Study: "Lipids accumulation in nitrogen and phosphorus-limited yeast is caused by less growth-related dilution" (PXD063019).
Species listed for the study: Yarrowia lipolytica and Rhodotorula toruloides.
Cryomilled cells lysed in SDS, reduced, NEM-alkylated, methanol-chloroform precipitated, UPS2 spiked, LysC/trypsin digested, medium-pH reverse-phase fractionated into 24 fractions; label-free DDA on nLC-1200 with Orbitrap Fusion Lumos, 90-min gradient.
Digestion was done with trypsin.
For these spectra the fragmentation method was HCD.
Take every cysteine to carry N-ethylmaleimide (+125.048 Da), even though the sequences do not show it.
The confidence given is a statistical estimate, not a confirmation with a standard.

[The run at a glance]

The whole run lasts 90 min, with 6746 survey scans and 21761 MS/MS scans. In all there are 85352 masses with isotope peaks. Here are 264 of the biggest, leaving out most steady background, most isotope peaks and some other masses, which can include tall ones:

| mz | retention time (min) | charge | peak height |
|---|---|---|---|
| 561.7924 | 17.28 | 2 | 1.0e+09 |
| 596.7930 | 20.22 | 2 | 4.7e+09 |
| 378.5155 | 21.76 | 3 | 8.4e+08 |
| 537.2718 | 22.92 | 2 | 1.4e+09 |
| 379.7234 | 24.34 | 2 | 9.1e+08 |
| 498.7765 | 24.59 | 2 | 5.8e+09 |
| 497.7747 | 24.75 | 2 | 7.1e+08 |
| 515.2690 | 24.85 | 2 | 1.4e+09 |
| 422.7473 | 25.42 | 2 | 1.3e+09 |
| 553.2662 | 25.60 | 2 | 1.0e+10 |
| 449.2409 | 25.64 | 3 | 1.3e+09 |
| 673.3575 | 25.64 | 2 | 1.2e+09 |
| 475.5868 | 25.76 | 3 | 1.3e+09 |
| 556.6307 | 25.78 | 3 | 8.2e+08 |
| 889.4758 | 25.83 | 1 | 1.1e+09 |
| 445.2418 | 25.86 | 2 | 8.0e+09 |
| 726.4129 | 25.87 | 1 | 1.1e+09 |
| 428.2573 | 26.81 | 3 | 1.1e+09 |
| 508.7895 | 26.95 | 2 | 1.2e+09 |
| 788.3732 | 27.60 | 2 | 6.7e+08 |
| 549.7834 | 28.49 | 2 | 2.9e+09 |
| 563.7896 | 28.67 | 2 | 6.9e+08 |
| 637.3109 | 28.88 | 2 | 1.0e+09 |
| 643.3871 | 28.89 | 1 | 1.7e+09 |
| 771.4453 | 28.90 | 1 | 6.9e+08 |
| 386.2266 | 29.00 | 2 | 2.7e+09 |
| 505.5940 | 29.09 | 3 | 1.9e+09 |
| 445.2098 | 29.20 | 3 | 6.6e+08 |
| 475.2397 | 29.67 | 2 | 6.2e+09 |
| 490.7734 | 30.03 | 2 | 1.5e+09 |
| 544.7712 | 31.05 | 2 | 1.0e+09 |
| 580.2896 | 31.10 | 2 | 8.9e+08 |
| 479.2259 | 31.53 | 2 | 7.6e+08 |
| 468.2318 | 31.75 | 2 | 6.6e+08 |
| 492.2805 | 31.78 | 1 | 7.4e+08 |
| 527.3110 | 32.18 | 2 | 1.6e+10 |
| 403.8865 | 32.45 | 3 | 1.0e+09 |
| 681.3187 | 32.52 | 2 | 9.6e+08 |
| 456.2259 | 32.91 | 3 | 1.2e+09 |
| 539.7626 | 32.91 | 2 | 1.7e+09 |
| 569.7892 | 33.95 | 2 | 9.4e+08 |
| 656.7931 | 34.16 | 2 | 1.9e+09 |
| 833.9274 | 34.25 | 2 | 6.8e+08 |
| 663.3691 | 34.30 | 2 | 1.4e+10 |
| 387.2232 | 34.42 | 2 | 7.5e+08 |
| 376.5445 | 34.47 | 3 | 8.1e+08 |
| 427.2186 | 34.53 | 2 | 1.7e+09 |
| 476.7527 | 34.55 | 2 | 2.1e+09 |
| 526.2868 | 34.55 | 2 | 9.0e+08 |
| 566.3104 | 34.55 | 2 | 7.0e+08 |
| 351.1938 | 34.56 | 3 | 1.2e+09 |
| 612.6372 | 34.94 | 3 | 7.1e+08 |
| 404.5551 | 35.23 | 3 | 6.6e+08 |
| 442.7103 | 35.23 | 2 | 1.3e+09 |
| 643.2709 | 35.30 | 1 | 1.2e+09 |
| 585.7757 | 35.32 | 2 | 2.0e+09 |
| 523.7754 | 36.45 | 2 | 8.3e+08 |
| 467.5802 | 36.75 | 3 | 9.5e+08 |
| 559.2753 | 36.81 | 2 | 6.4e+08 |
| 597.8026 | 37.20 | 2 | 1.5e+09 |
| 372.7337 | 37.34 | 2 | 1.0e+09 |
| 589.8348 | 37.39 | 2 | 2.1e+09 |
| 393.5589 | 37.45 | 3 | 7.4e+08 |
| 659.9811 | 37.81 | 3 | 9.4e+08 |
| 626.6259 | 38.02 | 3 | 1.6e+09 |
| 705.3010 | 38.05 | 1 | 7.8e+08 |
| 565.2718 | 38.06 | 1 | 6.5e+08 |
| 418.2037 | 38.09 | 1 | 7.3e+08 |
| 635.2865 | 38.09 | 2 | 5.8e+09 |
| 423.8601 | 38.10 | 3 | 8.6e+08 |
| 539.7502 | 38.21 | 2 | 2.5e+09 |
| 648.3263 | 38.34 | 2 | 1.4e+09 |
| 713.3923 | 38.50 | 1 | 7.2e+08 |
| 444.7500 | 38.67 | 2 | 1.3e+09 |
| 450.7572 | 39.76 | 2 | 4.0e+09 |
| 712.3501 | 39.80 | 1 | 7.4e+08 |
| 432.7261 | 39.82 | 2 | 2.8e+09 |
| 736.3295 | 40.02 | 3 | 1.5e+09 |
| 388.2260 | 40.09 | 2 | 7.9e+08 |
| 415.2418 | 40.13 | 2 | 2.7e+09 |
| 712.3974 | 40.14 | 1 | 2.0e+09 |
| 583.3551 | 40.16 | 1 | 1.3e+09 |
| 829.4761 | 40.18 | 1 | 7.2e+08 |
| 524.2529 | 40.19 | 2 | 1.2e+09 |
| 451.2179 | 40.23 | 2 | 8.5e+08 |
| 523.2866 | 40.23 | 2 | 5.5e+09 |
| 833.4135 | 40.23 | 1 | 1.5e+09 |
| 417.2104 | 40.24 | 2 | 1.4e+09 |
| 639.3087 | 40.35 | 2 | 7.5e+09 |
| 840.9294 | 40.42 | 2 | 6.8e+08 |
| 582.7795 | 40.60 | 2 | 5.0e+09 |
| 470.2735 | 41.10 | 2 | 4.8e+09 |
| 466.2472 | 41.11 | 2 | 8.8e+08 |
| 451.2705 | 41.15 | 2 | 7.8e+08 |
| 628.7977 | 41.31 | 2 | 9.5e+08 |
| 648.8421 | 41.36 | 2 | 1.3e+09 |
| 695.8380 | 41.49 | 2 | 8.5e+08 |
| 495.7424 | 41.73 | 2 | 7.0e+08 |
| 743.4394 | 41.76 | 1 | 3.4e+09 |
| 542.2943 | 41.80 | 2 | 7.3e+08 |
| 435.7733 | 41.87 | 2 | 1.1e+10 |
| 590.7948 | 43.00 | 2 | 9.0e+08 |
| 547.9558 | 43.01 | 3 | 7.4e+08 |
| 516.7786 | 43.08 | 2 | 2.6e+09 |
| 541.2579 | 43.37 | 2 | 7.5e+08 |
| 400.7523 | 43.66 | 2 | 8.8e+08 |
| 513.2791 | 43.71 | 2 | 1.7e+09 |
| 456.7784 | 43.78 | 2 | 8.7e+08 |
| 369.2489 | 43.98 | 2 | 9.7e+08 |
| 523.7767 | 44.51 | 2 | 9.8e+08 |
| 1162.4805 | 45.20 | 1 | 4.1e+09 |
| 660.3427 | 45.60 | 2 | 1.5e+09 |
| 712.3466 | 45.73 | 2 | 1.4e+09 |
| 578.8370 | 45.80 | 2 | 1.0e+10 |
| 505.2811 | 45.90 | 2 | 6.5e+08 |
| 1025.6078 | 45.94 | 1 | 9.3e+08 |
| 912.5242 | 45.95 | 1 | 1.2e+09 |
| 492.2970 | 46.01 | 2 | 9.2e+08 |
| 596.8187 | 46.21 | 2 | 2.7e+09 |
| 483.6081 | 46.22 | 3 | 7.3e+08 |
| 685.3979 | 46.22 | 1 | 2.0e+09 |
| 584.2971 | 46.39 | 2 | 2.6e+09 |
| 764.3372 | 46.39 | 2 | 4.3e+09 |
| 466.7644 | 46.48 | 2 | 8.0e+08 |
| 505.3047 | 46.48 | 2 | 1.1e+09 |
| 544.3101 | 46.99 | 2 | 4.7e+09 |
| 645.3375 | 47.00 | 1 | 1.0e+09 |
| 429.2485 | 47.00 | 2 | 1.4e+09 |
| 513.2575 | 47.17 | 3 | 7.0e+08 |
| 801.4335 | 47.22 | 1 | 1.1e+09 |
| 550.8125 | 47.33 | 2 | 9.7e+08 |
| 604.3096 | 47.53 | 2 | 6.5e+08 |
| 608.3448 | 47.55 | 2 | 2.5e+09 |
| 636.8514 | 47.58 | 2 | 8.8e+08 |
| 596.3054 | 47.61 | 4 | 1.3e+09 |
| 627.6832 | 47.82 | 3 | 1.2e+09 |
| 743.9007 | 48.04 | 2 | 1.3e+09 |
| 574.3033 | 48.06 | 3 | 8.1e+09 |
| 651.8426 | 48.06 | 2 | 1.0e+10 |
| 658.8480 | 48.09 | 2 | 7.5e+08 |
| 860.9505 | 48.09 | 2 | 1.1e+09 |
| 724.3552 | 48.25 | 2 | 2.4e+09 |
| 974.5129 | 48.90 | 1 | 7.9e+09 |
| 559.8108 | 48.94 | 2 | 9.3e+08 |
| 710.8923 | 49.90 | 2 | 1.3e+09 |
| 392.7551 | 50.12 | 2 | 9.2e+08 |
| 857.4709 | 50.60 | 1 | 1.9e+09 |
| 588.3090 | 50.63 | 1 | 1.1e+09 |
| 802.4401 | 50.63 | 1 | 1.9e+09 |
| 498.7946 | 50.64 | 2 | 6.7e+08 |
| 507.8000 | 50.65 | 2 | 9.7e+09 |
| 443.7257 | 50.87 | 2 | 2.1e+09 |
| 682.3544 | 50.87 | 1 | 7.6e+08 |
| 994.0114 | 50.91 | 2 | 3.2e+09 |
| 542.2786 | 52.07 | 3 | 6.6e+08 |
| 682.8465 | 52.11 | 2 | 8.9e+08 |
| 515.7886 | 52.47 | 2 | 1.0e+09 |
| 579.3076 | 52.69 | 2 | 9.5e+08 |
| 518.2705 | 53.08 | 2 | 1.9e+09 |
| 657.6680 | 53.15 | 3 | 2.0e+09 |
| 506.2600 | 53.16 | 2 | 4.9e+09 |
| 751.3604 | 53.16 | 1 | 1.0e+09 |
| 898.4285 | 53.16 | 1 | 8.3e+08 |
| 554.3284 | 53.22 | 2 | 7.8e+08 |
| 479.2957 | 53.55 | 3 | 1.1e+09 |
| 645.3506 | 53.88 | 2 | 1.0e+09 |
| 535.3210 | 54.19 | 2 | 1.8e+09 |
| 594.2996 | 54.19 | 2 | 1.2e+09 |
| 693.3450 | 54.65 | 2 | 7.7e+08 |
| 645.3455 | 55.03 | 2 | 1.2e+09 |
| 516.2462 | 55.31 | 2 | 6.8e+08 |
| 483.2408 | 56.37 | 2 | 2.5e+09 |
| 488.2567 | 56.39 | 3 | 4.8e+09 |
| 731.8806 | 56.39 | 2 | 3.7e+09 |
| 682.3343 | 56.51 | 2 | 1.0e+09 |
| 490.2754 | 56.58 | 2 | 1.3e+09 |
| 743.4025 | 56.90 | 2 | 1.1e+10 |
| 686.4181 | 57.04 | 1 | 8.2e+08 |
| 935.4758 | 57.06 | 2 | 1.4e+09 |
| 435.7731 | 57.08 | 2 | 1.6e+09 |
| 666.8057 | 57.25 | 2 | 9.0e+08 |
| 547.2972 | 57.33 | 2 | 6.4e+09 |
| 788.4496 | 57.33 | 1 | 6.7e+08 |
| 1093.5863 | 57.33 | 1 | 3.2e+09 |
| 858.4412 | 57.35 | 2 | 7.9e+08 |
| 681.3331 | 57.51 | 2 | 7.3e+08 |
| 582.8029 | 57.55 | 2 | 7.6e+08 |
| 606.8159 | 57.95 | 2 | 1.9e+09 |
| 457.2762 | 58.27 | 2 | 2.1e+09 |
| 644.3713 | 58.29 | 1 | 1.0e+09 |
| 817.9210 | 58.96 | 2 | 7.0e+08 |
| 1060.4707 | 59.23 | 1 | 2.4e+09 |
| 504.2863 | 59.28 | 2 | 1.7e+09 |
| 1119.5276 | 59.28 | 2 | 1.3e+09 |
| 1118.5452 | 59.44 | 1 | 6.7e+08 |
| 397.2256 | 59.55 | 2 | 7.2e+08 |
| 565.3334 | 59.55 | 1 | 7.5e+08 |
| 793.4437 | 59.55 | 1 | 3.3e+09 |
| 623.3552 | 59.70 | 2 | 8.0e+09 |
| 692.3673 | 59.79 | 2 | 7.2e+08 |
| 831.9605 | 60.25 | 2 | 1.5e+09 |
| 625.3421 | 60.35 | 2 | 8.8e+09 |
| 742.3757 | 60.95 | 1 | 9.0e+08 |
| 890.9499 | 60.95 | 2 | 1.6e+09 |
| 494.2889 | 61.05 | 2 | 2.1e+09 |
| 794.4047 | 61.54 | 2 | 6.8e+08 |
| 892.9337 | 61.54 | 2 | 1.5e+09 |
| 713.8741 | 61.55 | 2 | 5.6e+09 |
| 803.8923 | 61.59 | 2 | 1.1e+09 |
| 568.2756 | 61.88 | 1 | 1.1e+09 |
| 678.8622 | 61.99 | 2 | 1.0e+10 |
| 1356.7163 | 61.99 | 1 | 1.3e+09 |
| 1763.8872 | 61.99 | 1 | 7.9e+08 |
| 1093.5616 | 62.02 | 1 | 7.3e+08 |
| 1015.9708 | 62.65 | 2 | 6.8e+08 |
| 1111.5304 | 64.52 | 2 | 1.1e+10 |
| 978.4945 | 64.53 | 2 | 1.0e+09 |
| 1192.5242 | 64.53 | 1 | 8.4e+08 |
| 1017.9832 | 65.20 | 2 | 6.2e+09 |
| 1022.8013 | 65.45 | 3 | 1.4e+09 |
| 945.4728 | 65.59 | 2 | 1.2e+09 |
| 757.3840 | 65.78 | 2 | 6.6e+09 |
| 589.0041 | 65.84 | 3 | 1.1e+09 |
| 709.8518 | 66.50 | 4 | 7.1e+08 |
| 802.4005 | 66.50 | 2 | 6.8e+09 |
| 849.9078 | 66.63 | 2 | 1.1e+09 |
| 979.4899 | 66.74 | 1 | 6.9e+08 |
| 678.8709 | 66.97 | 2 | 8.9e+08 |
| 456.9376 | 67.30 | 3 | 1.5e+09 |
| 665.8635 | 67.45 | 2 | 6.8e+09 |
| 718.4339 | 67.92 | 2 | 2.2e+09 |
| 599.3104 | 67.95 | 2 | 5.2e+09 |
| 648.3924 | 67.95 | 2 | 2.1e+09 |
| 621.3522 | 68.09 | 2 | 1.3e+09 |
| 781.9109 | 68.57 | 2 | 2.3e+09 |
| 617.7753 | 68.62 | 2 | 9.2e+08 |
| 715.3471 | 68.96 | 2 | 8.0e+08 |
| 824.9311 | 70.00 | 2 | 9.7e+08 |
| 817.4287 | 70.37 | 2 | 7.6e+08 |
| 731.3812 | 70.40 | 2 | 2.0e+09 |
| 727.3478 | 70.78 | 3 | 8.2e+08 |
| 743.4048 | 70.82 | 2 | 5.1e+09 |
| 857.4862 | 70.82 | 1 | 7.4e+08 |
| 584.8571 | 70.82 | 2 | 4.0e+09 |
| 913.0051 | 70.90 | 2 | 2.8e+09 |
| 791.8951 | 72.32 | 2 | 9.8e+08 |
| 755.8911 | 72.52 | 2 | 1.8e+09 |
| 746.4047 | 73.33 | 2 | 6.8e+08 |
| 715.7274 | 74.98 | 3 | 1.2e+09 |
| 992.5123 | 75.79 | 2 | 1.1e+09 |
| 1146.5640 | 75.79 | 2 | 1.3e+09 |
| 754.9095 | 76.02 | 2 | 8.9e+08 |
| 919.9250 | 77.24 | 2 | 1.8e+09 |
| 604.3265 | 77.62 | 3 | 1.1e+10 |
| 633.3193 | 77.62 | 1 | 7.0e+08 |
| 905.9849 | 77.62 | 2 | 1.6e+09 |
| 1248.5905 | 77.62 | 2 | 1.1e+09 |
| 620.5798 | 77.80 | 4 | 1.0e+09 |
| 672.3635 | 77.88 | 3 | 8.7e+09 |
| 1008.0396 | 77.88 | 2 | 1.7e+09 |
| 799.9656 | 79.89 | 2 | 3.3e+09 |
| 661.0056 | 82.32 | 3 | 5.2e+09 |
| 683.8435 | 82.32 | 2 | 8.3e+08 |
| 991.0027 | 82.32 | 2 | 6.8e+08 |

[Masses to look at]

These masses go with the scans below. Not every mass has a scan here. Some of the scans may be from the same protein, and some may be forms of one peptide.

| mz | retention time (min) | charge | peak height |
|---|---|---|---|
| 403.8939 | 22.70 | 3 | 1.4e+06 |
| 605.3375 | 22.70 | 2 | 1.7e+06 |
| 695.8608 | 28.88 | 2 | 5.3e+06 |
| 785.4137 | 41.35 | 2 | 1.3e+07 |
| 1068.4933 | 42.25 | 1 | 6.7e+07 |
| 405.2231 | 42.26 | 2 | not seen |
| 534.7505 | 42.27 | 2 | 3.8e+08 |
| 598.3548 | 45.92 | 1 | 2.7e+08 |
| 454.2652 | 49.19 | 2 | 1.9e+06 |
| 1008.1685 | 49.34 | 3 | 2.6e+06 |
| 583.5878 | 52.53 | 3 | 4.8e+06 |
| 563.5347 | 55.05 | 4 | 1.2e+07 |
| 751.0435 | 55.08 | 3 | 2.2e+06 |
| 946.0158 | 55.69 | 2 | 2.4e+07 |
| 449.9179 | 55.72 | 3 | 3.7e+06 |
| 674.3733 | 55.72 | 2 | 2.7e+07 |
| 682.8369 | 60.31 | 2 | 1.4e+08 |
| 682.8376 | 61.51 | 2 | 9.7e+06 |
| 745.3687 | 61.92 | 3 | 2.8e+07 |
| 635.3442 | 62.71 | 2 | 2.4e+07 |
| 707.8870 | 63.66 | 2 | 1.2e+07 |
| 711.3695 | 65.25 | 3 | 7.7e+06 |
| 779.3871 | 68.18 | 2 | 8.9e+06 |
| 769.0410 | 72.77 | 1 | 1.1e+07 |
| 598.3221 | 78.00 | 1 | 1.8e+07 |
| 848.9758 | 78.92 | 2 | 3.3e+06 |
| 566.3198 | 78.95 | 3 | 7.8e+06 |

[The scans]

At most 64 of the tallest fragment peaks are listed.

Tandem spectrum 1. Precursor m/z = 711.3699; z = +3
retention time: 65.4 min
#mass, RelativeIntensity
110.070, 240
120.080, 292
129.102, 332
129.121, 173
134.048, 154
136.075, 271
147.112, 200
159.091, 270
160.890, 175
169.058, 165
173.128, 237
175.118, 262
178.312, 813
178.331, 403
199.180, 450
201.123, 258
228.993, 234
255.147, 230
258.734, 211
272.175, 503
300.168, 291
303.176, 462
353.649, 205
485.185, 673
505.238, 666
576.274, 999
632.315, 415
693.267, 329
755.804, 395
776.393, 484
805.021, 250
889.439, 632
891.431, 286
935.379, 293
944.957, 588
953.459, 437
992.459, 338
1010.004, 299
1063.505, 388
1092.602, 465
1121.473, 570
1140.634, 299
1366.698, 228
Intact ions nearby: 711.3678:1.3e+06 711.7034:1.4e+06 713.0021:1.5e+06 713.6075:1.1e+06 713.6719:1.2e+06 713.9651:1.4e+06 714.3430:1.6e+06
Putative IDs:
1) ILQSITHYIATDSLASDQR (almost certain)
Fragment ions: immonium H 110.070, immonium Y 136.075, int(SI-CO) 173.128, y1 175.118, a2 199.180, int(SI) 201.123, y2 303.176, y4 505.238, y5 576.274, y7 776.393, y16^2 889.439, y8 891.431, y17-NH3^2 944.957, y17^2 953.459, y9 992.459, y18^2 1010.004, y10 1063.505, b10 1140.634

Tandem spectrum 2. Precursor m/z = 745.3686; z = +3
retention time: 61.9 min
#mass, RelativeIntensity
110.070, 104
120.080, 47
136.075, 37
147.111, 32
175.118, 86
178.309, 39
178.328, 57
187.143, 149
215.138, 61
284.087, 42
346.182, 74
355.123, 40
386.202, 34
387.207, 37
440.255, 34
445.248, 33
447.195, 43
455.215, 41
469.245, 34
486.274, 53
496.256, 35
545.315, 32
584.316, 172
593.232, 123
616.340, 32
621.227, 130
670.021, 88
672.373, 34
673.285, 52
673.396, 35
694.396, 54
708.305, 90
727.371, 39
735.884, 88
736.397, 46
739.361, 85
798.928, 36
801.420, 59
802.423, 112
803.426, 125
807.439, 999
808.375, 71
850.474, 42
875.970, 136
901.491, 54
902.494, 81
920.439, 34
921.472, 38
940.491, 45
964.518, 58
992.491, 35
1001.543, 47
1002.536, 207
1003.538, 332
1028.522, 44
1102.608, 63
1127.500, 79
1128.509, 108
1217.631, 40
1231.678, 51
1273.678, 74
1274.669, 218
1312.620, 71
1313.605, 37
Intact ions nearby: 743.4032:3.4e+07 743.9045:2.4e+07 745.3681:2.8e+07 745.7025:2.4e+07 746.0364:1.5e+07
Putative IDs:
1) [Gln->pyro-Glu]-QDGAEHPERPAVNGGITSIFR (highly likely)
Fragment ions: immonium H 110.070, immonium F 120.080, y1 175.118, b3 284.087, b4 355.123, a6 593.232, y12^2 616.340, b6 621.227, y13^2 694.396, prec-H2O^3 739.361, y15-NH3^2 798.928, y15^2 807.439, y8 850.474, y16^2 875.970, y17^2 940.491, y9 964.518, y12 1231.678

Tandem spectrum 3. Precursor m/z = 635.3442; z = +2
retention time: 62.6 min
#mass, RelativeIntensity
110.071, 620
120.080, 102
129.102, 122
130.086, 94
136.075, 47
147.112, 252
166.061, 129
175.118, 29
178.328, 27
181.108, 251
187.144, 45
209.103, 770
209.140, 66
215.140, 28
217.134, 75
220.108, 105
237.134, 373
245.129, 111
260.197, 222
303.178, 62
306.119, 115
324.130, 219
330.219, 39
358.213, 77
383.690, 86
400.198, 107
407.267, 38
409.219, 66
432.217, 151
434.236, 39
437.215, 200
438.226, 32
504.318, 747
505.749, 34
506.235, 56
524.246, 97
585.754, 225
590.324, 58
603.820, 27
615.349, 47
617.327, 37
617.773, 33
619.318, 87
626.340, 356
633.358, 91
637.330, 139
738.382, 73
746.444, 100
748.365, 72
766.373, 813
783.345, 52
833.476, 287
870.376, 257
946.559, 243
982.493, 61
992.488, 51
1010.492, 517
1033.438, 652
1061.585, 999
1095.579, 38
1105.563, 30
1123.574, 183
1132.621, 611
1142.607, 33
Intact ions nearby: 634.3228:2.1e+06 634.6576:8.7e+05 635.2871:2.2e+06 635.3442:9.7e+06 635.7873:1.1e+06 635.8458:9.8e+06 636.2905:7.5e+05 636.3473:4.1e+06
Putative IDs:
1) HADLSIEPFIK (almost certain)
Fragment ions: immonium H 110.071, immonium F 120.080, y1-H2O 129.102, y1-NH3 130.086, y1 147.112, a2 181.108, b2 209.103, int(PF-CO) 217.134, int(PF) 245.129, y2 260.197, b3-H2O 306.119, b3 324.130, int(PFI) 358.213, b7^2 383.690, y3 407.267, a4 409.219, b8^2 432.217, b4 437.215, y4 504.318, b9^2 505.749, b5-H2O 506.235, b5 524.246, y5-H2O 615.349, b6-H2O 619.318, prec-H2O^2 626.340, y5 633.358, b6 637.330, a7 738.382, y6 746.444, b7-H2O 748.365, b7 766.373, y7 833.476, y8 946.559, a9 982.493, b9-H2O 992.488, b9 1010.492, y9 1061.585, a10 1095.579, b10-H2O 1105.563, b10 1123.574, y10 1132.621
Probable co-eluting peptide: VHYSSMFDAGR (2+, m/z 635.29): y1 175.118, b2 237.134, y3 303.178, b3 400.198, y7 783.345, y8 870.376, y9 1033.438

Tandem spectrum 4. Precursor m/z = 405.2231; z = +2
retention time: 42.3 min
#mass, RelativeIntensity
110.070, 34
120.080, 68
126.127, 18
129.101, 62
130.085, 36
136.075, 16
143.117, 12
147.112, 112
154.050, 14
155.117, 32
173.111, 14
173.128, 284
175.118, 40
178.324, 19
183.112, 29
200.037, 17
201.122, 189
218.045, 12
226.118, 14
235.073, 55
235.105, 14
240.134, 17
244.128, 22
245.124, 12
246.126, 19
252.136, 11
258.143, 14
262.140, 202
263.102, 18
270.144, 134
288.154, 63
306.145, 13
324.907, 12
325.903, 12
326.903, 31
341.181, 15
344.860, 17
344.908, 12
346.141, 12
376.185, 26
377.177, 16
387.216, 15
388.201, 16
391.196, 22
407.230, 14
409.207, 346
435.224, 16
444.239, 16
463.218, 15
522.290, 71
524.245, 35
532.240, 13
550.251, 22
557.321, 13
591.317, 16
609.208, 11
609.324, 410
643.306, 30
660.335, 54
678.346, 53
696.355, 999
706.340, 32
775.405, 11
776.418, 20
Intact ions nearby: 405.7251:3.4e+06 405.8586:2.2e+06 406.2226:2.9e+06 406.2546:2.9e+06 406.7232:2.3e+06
Putative IDs:
1) ISSIFDK (highly likely)
Fragment ions: immonium F 120.080, y1-H2O 129.101, y1-NH3 130.085, y1 147.112, a2 173.128, b2-H2O 183.112, b2 201.122, y2-H2O 244.128, y2 262.140, int(FD) 263.102, b3-H2O 270.144, b3 288.154, int(IFD) 376.185, y3-H2O 391.196, y3 409.207, int(SSIF) 435.224, int(SIFD) 463.218, y4 522.290, y5-H2O 591.317, y5 609.324, y6-H2O 678.346, y6 696.355

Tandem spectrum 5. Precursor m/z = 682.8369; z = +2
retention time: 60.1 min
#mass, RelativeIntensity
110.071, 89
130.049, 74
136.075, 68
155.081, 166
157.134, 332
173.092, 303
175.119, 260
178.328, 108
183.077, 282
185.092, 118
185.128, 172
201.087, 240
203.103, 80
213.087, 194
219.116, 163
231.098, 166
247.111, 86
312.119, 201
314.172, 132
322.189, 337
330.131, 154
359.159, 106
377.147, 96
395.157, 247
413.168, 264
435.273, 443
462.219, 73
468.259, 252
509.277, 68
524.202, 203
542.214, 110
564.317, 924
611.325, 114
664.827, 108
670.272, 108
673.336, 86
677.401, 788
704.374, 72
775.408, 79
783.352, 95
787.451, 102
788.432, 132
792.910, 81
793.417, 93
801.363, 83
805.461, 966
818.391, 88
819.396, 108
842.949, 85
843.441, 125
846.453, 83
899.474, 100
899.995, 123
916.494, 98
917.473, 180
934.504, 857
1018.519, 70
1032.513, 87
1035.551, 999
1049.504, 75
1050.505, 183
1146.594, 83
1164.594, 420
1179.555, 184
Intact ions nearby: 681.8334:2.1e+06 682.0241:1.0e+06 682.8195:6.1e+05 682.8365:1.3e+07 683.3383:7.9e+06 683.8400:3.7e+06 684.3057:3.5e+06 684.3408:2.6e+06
Putative IDs:
1) EAETEQIELFR (almost certain)
Fragment ions: a2 173.092, y1 175.119, b2-H2O 183.077, b2 201.087, int(ET-CO) 203.103, int(ET-H2O) 213.087, int(ET) 231.098, b3-H2O 312.119, y2 322.189, b3 330.131, int(TEQ) 359.159, b4-H2O 413.168, y3 435.273, y8-H2O^2 509.277, b5-H2O 542.214, y4 564.317, b6-H2O 670.272, y5 677.401, b7-H2O 783.352, y6-H2O 787.451, y6-NH3 788.432, b7 801.363, y6 805.461, y7-H2O 916.494, y7-NH3 917.473, y7 934.504, y8-NH3 1018.519, y8 1035.551, y9 1164.594

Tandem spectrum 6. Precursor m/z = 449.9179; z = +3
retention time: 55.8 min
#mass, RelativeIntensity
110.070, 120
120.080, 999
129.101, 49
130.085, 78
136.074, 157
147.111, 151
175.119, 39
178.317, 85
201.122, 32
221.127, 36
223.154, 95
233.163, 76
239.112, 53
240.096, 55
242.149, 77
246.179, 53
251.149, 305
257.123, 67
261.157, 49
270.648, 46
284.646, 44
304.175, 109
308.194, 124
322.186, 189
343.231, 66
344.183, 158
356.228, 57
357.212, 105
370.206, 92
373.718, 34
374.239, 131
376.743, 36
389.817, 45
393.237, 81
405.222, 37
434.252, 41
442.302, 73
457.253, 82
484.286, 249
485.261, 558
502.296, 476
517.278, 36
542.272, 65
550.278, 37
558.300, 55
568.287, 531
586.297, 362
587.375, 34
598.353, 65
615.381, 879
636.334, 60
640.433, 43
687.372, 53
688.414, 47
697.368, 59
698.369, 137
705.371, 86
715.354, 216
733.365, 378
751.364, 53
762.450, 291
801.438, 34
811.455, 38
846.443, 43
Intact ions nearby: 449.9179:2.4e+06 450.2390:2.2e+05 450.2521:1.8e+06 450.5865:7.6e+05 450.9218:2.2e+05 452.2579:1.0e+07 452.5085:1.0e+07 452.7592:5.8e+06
Putative IDs:
1) HLAYTFLQQVK (almost certain)
Fragment ions: immonium H 110.070, immonium F 120.080, y1-H2O 129.101, y1-NH3 130.085, immonium Y 136.074, y1 147.111, a2 223.154, int(FL-CO) 233.163, int(LQ) 242.149, y2 246.179, b2 251.149, int(QQ) 257.123, int(FL) 261.157, b5-H2O^2 284.646, b3-H2O 304.175, y5^2 308.194, b3 322.186, y3-H2O 356.228, y3-NH3 357.212, int(LQQ) 370.206, y3 374.239, y4-H2O 484.286, y4 502.296, int(FLQQ) 517.278, a5 558.300, b5-H2O 568.287, b5 586.297, y5-NH3 598.353, y5 615.381, a6 705.371, b6-H2O 715.354, b6 733.365, y6 762.450, b7 846.443

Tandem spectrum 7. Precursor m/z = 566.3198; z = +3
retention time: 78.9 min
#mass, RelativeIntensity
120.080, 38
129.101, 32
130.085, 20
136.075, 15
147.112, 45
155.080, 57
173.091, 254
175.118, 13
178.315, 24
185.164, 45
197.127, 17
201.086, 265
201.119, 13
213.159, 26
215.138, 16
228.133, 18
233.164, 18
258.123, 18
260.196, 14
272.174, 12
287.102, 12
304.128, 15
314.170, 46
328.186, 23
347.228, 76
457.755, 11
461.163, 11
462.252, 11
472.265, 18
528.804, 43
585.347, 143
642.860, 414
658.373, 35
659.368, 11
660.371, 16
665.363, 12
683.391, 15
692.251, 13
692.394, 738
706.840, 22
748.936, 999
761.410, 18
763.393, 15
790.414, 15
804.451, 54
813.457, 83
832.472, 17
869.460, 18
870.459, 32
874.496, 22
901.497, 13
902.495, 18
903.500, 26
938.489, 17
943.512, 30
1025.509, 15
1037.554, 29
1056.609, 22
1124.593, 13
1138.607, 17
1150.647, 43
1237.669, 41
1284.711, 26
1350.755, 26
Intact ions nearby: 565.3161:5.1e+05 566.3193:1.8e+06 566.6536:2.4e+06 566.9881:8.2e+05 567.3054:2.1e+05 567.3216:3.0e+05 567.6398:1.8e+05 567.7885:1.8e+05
Putative IDs:
1) AEIVDLLERPVDSLK (almost certain)
Fragment ions: y1-H2O 129.101, y1-NH3 130.085, y1 147.112, a2 173.091, int(IV-CO) 185.164, int(PV) 197.127, b2 201.086, int(IV) 213.159, y2 260.196, b3 314.170, int(IVD) 328.186, y3 347.228, y4 462.252, y8^2 472.265, y9^2 528.804, y10^2 585.347, y11^2 642.860, y6 658.373, y12-H2O^2 683.391, y12^2 692.394, y13^2 748.936, y14-H2O^2 804.451, y14^2 813.457, y8 943.512, y9 1056.609, y11 1284.711

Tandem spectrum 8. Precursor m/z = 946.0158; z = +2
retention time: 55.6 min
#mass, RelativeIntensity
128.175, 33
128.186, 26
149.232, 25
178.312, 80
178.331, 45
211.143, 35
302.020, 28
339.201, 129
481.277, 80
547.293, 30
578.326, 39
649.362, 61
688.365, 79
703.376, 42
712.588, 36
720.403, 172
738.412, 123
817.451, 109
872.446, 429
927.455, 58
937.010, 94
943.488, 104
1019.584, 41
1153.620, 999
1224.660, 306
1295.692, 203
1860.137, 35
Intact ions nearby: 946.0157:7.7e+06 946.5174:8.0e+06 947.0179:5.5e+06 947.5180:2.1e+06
Putative IDs:
1) VGTPLQAAPLAPSPASSAGAK (highly likely)
Fragment ions: int(PL) 211.143, int(PLQ) 339.201, int(PLQAA) 481.277, b6-H2O 578.326, b7-H2O 649.362, y8 688.365, y16-H2O^2 703.376, b8-H2O 720.403, b8 738.412, y18^2 817.451, y10 872.446, prec-H2O^2 937.010, y11 943.488, b11 1019.584, y13 1153.620, y14 1224.660, y15 1295.692

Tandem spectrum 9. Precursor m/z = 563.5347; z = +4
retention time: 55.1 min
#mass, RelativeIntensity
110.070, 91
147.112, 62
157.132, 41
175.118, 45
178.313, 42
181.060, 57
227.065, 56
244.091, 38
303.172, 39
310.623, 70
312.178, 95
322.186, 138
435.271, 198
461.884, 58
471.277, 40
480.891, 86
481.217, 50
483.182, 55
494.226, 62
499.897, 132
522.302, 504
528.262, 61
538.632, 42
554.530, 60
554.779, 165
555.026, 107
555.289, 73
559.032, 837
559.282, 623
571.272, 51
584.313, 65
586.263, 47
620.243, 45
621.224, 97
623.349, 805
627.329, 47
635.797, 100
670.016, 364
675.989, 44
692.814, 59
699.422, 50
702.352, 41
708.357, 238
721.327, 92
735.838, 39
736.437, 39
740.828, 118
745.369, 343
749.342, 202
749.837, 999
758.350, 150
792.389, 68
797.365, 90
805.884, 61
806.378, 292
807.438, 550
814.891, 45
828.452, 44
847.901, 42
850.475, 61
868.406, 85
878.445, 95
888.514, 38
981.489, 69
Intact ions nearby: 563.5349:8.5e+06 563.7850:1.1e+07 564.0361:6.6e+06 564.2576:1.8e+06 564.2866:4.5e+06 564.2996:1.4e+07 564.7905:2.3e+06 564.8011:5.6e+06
Against scan 2, this peptide measures about 17.03 Da heavier. Shared peaks include scan 2's y1, y8 and y15^2.
Putative IDs:
1) QDGAEHPERPAVNGGITSIFR (almost certain)
Fragment ions: immonium H 110.070, y1 175.118, b2-NH3 227.065, b2 244.091, y5-H2O^2 303.172, b6-H2O^2 310.623, y5^2 312.178, y2 322.186, y3 435.271, b5-H2O 483.182, y4 522.302, y15^3 538.632, prec-H2O^4 559.032, prec-NH3^4 559.282, y16^3 584.313, b11-NH3^2 586.263, b6-H2O 620.243, b6-NH3 621.224, y5 623.349, y17^3 627.329, b12-NH3^2 635.797, y19^3 670.016, b13-NH3^2 692.814, y20^3 708.357, b14-NH3^2 721.327, y6 736.437, b15-H2O^2 749.342, b15-NH3^2 749.837, b15^2 758.350, b16-H2O^2 805.884, b16-NH3^2 806.378, y15^2 807.438, b16^2 814.891, y8 850.475

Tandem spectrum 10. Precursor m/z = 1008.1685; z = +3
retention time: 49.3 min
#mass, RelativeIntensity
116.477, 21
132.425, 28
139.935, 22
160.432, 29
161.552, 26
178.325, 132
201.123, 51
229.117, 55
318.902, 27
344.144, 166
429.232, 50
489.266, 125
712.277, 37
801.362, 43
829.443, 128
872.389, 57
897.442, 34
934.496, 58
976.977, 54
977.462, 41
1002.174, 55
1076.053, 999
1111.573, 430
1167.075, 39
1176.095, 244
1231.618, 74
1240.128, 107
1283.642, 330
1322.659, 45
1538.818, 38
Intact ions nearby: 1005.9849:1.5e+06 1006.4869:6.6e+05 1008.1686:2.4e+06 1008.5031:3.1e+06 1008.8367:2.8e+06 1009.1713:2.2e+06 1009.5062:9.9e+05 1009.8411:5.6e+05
Putative IDs:
1) VEDLSQEAPADTVEAGRPASAVPTAAPASSK (highly likely)
Fragment ions: a2 201.123, b2 229.117, b3 344.144, y5 489.266, b7 801.362, y9 829.443, b8 872.389, y20^2 934.496, prec-H2O^3 1002.174, y23^2 1076.053, y24^2 1111.573, y25^2 1176.095, y26-NH3^2 1231.618, y26^2 1240.128, y27^2 1283.642, y17 1538.818

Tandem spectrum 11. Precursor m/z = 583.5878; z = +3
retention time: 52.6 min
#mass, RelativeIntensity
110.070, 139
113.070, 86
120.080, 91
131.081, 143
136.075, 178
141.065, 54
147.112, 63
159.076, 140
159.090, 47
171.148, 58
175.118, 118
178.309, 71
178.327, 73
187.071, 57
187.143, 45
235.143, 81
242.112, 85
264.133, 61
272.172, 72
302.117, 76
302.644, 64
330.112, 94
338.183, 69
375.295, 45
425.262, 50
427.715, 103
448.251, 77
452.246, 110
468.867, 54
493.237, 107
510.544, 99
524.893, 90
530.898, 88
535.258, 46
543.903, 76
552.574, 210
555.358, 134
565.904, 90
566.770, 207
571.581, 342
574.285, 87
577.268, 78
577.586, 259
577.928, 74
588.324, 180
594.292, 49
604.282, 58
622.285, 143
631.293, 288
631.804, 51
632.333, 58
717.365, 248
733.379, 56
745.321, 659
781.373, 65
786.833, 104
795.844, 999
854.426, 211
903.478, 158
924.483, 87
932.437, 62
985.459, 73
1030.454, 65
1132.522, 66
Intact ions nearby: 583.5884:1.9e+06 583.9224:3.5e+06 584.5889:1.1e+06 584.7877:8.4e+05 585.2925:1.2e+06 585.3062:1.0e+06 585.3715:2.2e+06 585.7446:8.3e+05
Putative IDs:
1) GTTCEFMHEYHLR (almost certain)
Fragment ions: immonium H 110.070, immonium F 120.080, a2 131.081, immonium Y 136.075, b2-H2O 141.065, b2 159.076, y1 175.118, b3-H2O 242.112, int(TC-CO) 302.117, int(TC) 330.112, y3 425.262, y6^2 427.715, y7^2 493.237, y11^3 530.898, y8^2 566.770, prec-H2O^3 577.586, y4 588.324, y9-H2O^2 622.285, y9^2 631.293, y5 717.365, y10^2 745.321, y11-H2O^2 786.833, y11^2 795.844, y6 854.426, y7 985.459, y8 1132.522

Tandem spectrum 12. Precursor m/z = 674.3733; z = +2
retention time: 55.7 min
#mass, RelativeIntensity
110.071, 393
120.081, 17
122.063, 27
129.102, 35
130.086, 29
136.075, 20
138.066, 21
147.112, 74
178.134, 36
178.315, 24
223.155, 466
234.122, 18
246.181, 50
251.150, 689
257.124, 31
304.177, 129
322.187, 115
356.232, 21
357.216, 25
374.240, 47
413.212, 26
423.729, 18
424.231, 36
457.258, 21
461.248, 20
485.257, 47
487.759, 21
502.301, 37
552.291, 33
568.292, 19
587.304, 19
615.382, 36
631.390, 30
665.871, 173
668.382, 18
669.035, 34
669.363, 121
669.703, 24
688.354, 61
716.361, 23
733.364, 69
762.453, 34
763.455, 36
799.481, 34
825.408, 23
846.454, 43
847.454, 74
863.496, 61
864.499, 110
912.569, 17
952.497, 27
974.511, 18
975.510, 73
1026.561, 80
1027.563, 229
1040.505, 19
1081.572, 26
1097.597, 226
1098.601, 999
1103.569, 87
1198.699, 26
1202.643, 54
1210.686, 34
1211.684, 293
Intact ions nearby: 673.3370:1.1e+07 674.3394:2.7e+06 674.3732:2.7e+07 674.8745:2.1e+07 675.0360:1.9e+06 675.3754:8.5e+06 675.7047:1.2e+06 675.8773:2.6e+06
The same neutral mass as scan 6, at another charge and at about the same time. Recurring here: that scan's b6, b7, y1, y2, y3, y4, y5 and y6.
Putative IDs:
1) HLAYTFLQQVK (almost certain)
Fragment ions: immonium H 110.071, immonium F 120.081, y1-H2O 129.102, y1-NH3 130.086, immonium Y 136.075, y1 147.112, a2 223.155, y2 246.181, b2 251.150, int(QQ) 257.124, b3-H2O 304.177, b3 322.187, y3-H2O 356.232, y3-NH3 357.216, y3 374.240, b7^2 423.729, a4 457.258, b4 485.257, b8^2 487.759, y4 502.301, b5-H2O 568.292, y5 615.382, b6 733.364, y6 762.453, b7 846.454, y7 863.496, b8 974.511, y8 1026.561, y9 1097.597, y10 1210.686
Probable co-eluting peptide: RYVLVPALATNHGAAQWR (3+, m/z 675.04): b5 631.390, y6 688.354, b7 799.481, y7 825.408, b8 912.569, y9 1040.505, b11 1198.699

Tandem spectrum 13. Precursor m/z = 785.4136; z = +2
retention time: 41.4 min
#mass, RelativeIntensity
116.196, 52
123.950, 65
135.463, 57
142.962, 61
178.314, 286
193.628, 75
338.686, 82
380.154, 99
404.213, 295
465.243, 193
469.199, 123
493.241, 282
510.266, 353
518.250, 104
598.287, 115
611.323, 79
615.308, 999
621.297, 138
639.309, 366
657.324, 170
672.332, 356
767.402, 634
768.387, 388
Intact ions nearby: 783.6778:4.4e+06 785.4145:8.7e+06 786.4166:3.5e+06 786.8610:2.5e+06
Putative IDs: not identified

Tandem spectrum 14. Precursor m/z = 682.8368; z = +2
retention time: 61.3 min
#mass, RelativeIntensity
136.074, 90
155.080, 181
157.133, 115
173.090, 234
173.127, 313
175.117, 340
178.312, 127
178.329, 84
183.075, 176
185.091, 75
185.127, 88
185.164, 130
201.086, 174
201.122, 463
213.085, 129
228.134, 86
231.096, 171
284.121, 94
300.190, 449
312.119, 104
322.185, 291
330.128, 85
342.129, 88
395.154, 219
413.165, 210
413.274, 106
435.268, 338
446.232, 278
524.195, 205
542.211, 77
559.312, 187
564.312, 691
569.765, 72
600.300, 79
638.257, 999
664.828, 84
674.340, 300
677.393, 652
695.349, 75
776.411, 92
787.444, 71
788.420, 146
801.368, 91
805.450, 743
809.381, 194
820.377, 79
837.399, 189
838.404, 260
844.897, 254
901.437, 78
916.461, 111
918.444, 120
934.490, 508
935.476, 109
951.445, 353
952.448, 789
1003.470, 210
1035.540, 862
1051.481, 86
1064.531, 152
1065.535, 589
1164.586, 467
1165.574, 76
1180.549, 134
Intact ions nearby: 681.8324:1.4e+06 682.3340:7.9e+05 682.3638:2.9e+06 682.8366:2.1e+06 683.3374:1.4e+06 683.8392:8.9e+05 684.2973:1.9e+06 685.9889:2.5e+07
Same precursor as scan 5. Recurring here: that scan's y2, y3, y4, y5, y6, y7, y8 and y9.
Putative IDs:
1) EAETEQIELFR (almost certain)
Fragment ions: a2 173.090, y1 175.117, b2-H2O 183.075, b2 201.086, int(ET-H2O) 213.085, int(ET) 231.096, b3-H2O 312.119, y2 322.185, b3 330.128, b4-H2O 413.165, y3 435.268, b5-H2O 542.211, y4 564.312, y5 677.393, y6-H2O 787.444, y6-NH3 788.420, y6 805.450, y7 934.490, y8 1035.540, y9 1164.586

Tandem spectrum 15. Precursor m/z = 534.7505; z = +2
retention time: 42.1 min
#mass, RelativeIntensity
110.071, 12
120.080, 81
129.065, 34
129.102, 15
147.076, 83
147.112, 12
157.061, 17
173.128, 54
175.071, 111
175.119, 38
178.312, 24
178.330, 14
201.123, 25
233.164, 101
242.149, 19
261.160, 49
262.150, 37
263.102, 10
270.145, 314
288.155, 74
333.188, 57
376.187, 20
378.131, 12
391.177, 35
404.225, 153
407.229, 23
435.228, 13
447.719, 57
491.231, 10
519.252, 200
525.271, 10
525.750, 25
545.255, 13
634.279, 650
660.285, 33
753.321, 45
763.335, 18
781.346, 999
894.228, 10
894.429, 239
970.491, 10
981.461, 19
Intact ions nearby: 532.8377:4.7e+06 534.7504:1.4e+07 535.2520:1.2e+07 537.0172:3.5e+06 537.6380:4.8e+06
Putative IDs:
1) SSLFDDAASR (almost certain)
Fragment ions: immonium F 120.080, a2 147.076, b2-H2O 157.061, int(SL-CO) 173.128, b2 175.071, y1 175.119, int(SL) 201.123, int(LF-CO) 233.164, int(LF) 261.160, y2 262.150, int(FD) 263.102, b3-H2O 270.145, b3 288.155, y3 333.188, int(LFD) 376.187, int(FDD) 378.131, y7^2 391.177, y4 404.225, a4 407.229, b4 435.228, y8^2 447.719, y9^2 491.231, y5 519.252, prec-H2O^2 525.750, y6 634.279, y7-H2O 763.335, y7 781.346, y8 894.429, y9 981.461

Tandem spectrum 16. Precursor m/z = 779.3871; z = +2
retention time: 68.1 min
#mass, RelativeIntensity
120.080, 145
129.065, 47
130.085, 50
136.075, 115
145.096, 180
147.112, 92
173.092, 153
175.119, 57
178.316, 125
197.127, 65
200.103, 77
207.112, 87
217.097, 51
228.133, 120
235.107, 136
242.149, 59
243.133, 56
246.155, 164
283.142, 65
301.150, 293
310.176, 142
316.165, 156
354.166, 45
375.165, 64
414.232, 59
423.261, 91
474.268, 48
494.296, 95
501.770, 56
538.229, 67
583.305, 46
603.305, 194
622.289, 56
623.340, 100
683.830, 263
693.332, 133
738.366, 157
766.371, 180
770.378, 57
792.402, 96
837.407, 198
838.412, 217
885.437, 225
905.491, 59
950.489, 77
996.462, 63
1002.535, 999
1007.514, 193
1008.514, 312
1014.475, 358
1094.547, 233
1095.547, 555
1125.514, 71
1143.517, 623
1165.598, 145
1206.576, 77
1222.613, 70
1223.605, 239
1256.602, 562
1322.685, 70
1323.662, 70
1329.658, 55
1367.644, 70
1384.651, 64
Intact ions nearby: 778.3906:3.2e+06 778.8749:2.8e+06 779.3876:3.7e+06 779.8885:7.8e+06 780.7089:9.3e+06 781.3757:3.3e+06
Putative IDs:
1) FSGTYPIVAWSSSR (almost certain)
Fragment ions: immonium F 120.080, immonium Y 136.075, y1 175.119, a2 207.112, b2-H2O 217.097, b2 235.107, b4-H2O 375.165, y9^2 501.770, b5-H2O 538.229, y10^2 583.305, y5 622.289, y6 693.332, b7 766.371, prec-H2O^2 770.378, y7 792.402, y8 905.491, y9 1002.535, y10 1165.598, y12 1323.662

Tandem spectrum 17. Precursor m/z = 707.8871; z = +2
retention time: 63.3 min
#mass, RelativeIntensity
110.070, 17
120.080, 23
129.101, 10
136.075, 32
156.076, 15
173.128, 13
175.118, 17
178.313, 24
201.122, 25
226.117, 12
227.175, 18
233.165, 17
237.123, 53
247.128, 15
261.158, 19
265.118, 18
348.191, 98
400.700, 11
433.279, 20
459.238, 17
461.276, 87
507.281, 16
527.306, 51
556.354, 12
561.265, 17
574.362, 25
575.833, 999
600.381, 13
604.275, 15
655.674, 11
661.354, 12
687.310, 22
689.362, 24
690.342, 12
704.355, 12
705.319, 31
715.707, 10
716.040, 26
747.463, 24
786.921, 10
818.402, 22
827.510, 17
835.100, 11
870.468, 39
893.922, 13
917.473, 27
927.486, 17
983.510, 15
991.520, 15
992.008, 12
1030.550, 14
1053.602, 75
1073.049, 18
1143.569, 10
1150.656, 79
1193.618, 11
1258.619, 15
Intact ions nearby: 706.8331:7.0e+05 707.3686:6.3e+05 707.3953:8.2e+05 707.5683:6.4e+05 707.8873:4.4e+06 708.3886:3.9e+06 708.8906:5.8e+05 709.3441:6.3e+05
Putative IDs:
1) TYPPEQVVNLVR (more likely than not)
Fragment ions: immonium Y 136.075, y1 175.118, a2 237.123, b2 265.118, y9^2 527.306, y10^2 575.833, y5 600.381, y7 827.510, y9 1053.602, y10 1150.656

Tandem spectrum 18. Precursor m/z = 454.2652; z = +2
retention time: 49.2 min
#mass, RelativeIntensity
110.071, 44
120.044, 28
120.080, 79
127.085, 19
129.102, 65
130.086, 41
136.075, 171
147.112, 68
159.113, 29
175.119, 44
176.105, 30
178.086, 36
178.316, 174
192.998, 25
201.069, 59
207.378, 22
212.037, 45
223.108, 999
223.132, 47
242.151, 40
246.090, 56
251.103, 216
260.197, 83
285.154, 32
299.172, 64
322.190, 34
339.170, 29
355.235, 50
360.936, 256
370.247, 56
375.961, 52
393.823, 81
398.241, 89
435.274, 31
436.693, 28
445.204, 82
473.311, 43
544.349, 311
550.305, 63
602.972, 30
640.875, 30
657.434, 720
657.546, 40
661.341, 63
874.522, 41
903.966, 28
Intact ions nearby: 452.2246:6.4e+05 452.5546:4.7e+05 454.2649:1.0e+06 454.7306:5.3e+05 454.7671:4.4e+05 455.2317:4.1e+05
Putative IDs: unassigned

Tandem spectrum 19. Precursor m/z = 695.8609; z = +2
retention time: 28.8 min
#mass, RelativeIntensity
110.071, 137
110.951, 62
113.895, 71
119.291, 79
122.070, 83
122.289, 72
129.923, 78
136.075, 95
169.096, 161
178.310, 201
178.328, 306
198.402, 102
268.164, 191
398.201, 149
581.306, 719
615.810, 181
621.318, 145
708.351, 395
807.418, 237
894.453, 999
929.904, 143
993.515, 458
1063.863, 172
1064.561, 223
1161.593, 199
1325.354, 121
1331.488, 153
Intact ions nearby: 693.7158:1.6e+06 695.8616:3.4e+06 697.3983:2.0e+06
Putative IDs:
1) AASPAVSVSASSSAAK (highly likely)
Fragment ions: int(PA) 169.096, int(PAV) 268.164, b5 398.201, y13^2 581.306, y14-H2O^2 615.810, y7 621.318, y8 708.351, y9 807.418, y10 894.453, y11 993.515, y12 1064.561, y13 1161.593

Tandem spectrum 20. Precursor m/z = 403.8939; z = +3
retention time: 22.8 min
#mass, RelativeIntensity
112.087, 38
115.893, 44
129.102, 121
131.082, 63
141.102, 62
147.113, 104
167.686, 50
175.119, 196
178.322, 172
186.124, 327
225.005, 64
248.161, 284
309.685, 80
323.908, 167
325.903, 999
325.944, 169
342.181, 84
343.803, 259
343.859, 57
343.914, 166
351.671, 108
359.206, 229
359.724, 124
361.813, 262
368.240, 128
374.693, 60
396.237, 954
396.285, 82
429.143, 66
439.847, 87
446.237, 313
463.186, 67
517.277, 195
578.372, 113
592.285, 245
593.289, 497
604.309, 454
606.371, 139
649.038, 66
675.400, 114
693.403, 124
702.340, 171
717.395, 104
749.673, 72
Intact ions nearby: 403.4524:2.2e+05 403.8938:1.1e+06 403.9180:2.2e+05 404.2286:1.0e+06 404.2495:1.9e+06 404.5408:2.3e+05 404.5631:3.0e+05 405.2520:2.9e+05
Putative IDs:
1) RPAAPLSASPSR (almost certain)
Fragment ions: immonium R-NH3 112.087, y1 175.119, y3-NH3 342.181, y3 359.206, a4 368.240, b4 396.237, y4 446.237, y5 517.277, y6 604.309, b6 606.371, b7-H2O 675.400, b7 693.403, y7 717.395

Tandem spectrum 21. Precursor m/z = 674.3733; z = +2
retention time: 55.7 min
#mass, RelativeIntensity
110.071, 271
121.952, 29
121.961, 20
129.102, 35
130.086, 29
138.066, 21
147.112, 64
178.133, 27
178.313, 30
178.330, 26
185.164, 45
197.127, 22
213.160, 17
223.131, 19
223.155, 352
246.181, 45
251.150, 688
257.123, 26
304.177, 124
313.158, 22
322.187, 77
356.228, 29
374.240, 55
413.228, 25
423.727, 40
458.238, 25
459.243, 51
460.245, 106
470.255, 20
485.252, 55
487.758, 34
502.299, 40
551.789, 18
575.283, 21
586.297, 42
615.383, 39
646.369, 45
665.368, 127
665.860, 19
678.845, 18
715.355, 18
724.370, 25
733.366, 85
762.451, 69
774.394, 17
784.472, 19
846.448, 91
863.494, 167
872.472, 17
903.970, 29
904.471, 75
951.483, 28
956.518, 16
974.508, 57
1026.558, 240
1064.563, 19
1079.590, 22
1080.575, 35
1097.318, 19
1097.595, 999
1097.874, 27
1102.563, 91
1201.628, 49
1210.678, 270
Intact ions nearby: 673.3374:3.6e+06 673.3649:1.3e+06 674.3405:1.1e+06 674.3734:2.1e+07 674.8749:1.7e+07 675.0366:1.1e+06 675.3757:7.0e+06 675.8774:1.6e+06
The same precursor as scan 12 and at about the same time. Recurring here: scan 12's y3, y4, y5, y6, y7, y8, y9 and y10.
Putative IDs:
1) HLAYTFLQQVK (almost certain)
Fragment ions: immonium H 110.071, y1-H2O 129.102, y1-NH3 130.086, y1 147.112, a2 223.155, y2 246.181, b2 251.150, int(QQ) 257.123, b3-H2O 304.177, b3 322.187, y3-H2O 356.228, y3 374.240, b7^2 423.727, b4 485.252, b8^2 487.758, y4 502.299, b9^2 551.789, b5 586.297, y5 615.383, prec-H2O^2 665.368, prec-NH3^2 665.860, b6-H2O 715.355, b6 733.366, y6 762.451, b7 846.448, y7 863.494, b8 974.508, y8 1026.558, y9-H2O 1079.590, y9-NH3 1080.575, y9 1097.595, b9 1102.563, b10 1201.628, y10 1210.678

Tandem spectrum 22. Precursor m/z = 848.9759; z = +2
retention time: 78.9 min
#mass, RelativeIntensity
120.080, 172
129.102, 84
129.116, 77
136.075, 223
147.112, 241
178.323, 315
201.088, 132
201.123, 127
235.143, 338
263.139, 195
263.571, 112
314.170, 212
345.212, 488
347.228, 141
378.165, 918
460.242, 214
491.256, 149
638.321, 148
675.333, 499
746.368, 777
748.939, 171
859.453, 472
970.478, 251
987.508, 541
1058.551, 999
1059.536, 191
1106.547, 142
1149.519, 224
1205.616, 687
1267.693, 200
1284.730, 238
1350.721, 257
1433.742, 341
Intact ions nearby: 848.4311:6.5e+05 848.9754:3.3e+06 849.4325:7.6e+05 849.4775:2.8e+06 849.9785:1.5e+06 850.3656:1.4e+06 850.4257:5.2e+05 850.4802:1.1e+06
The same neutral mass as scan 7, at another charge and at about the same time. Shared peaks include that scan's b2, b3, y1, y3, y11 and y13^2.
Putative IDs:
1) AEIVDLLERPVDSLK (highly likely)
Fragment ions: y1-H2O 129.102, y1 147.112, b2 201.088, b3 314.170, y3 347.228, y13^2 748.939, y11-NH3 1267.693, y11 1284.730, b12 1350.721

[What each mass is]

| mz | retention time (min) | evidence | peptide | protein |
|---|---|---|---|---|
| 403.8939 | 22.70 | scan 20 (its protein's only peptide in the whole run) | RPAAPLSASPSR | Uncharacterized protein (A0A2T0A9R8) (rests on one peptide) |
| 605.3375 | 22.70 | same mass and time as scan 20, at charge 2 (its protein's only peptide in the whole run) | RPAAPLSASPSR | Uncharacterized protein (A0A2T0A9R8) (rests on one peptide) |
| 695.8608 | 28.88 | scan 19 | AASPAVSVSASSSAAK | Proteophosphoglycan ppg4 (A0A2T0AH28) |
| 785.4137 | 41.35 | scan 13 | unassigned | - |
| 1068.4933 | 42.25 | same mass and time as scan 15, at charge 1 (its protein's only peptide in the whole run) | SSLFDDAASR | BY PROTMAP: gi|342321061|gb|EGU12999.1| Proteophosphoglycan ppg4 [Rhodotorula glutinis ATCC 204091] (A0A0K3CBP0) (rests on one peptide) |
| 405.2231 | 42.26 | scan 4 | ISSIFDK | Alpha-mannosidase (A0A0K3CRH4) |
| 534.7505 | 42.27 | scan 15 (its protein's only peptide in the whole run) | SSLFDDAASR | BY PROTMAP: gi|342321061|gb|EGU12999.1| Proteophosphoglycan ppg4 [Rhodotorula glutinis ATCC 204091] (A0A0K3CBP0) (rests on one peptide) |
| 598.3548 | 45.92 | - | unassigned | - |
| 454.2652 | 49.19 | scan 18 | unassigned | - |
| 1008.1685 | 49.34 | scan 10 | VEDLSQEAPADTVEAGRPASAVPTAAPASSK | Proteophosphoglycan ppg4 (A0A2T0A9L4) |
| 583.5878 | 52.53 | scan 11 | GTTCEFMHEYHLR | mRNA 3'-end-processing protein (A0A061BK24) |
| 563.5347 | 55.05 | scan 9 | QDGAEHPERPAVNGGITSIFR | Proteophosphoglycan ppg4 (A0A0K3CK07) |
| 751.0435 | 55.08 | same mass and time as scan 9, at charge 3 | QDGAEHPERPAVNGGITSIFR | Proteophosphoglycan ppg4 (A0A0K3CK07) |
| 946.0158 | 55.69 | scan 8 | VGTPLQAAPLAPSPASSAGAK | Proteophosphoglycan ppg4 (A0A0K3CK07) |
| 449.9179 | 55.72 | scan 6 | HLAYTFLQQVK | Exportin-T (A0A0K3CQM6) |
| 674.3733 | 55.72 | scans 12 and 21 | HLAYTFLQQVK | Exportin-T (A0A0K3CQM6) |
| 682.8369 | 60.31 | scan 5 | EAETEQIELFR | Exportin-T (A0A0K3CQM6) |
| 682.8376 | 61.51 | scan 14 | EAETEQIELFR | Exportin-T (A0A0K3CQM6) |
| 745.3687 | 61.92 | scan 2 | [Gln->pyro-Glu]-QDGAEHPERPAVNGGITSIFR | Proteophosphoglycan ppg4 (A0A0K3CK07) |
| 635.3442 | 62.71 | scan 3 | HADLSIEPFIK | mRNA 3'-end-processing protein (A0A061BK24) |
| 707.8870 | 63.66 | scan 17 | TYPPEQVVNLVR (uncertain) | Proteophosphoglycan ppg4 (A0A2T0AH28), if the peptide is right |
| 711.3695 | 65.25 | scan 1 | ILQSITHYIATDSLASDQR | Exportin-T (A0A0K3CQM6) |
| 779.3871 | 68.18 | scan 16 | FSGTYPIVAWSSSR | Proteophosphoglycan ppg4 (A0A2T0AH28) |
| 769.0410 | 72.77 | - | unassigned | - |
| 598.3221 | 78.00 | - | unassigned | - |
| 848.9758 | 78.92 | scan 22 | AEIVDLLERPVDSLK | Alpha-mannosidase (A0A0K3CRH4) |
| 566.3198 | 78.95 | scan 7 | AEIVDLLERPVDSLK | Alpha-mannosidase (A0A0K3CRH4) |

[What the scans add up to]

- Scans 1, 5, 6, 12, 14 and 21: 3 peptides of Exportin-T (FGENESH: predicted gene_15.149, A0A0K3CQM6). These scans cover residues 28-38, 346-356 and 950-968 of its 1106 residues.
- Scans 2, 8 and 9: 2 peptides of Proteophosphoglycan ppg4 (FGENESH: predicted gene_9.214, A0A0K3CK07). These scans cover residues 283-303 and 724-744 of its 1360 residues.
- Scans 3 and 11: 2 peptides of mRNA 3'-end-processing protein (RHTO0S_32e00166g, A0A061BK24). These scans cover residues 15-25 and 93-105 of its 304 residues.
- Scans 4, 7 and 22: 2 peptides of Alpha-mannosidase (FGENESH: predicted gene_17.6, A0A0K3CRH4). These scans cover residues 786-792 and 1100-1114 of its 1145 residues.
- Scans 16 and 19: 2 peptides of Proteophosphoglycan ppg4 (AAT19DRAFT_8374, A0A2T0AH28). These scans cover residues 206-221 and 923-936 of its 1352 residues. Scan 17 may belong here too.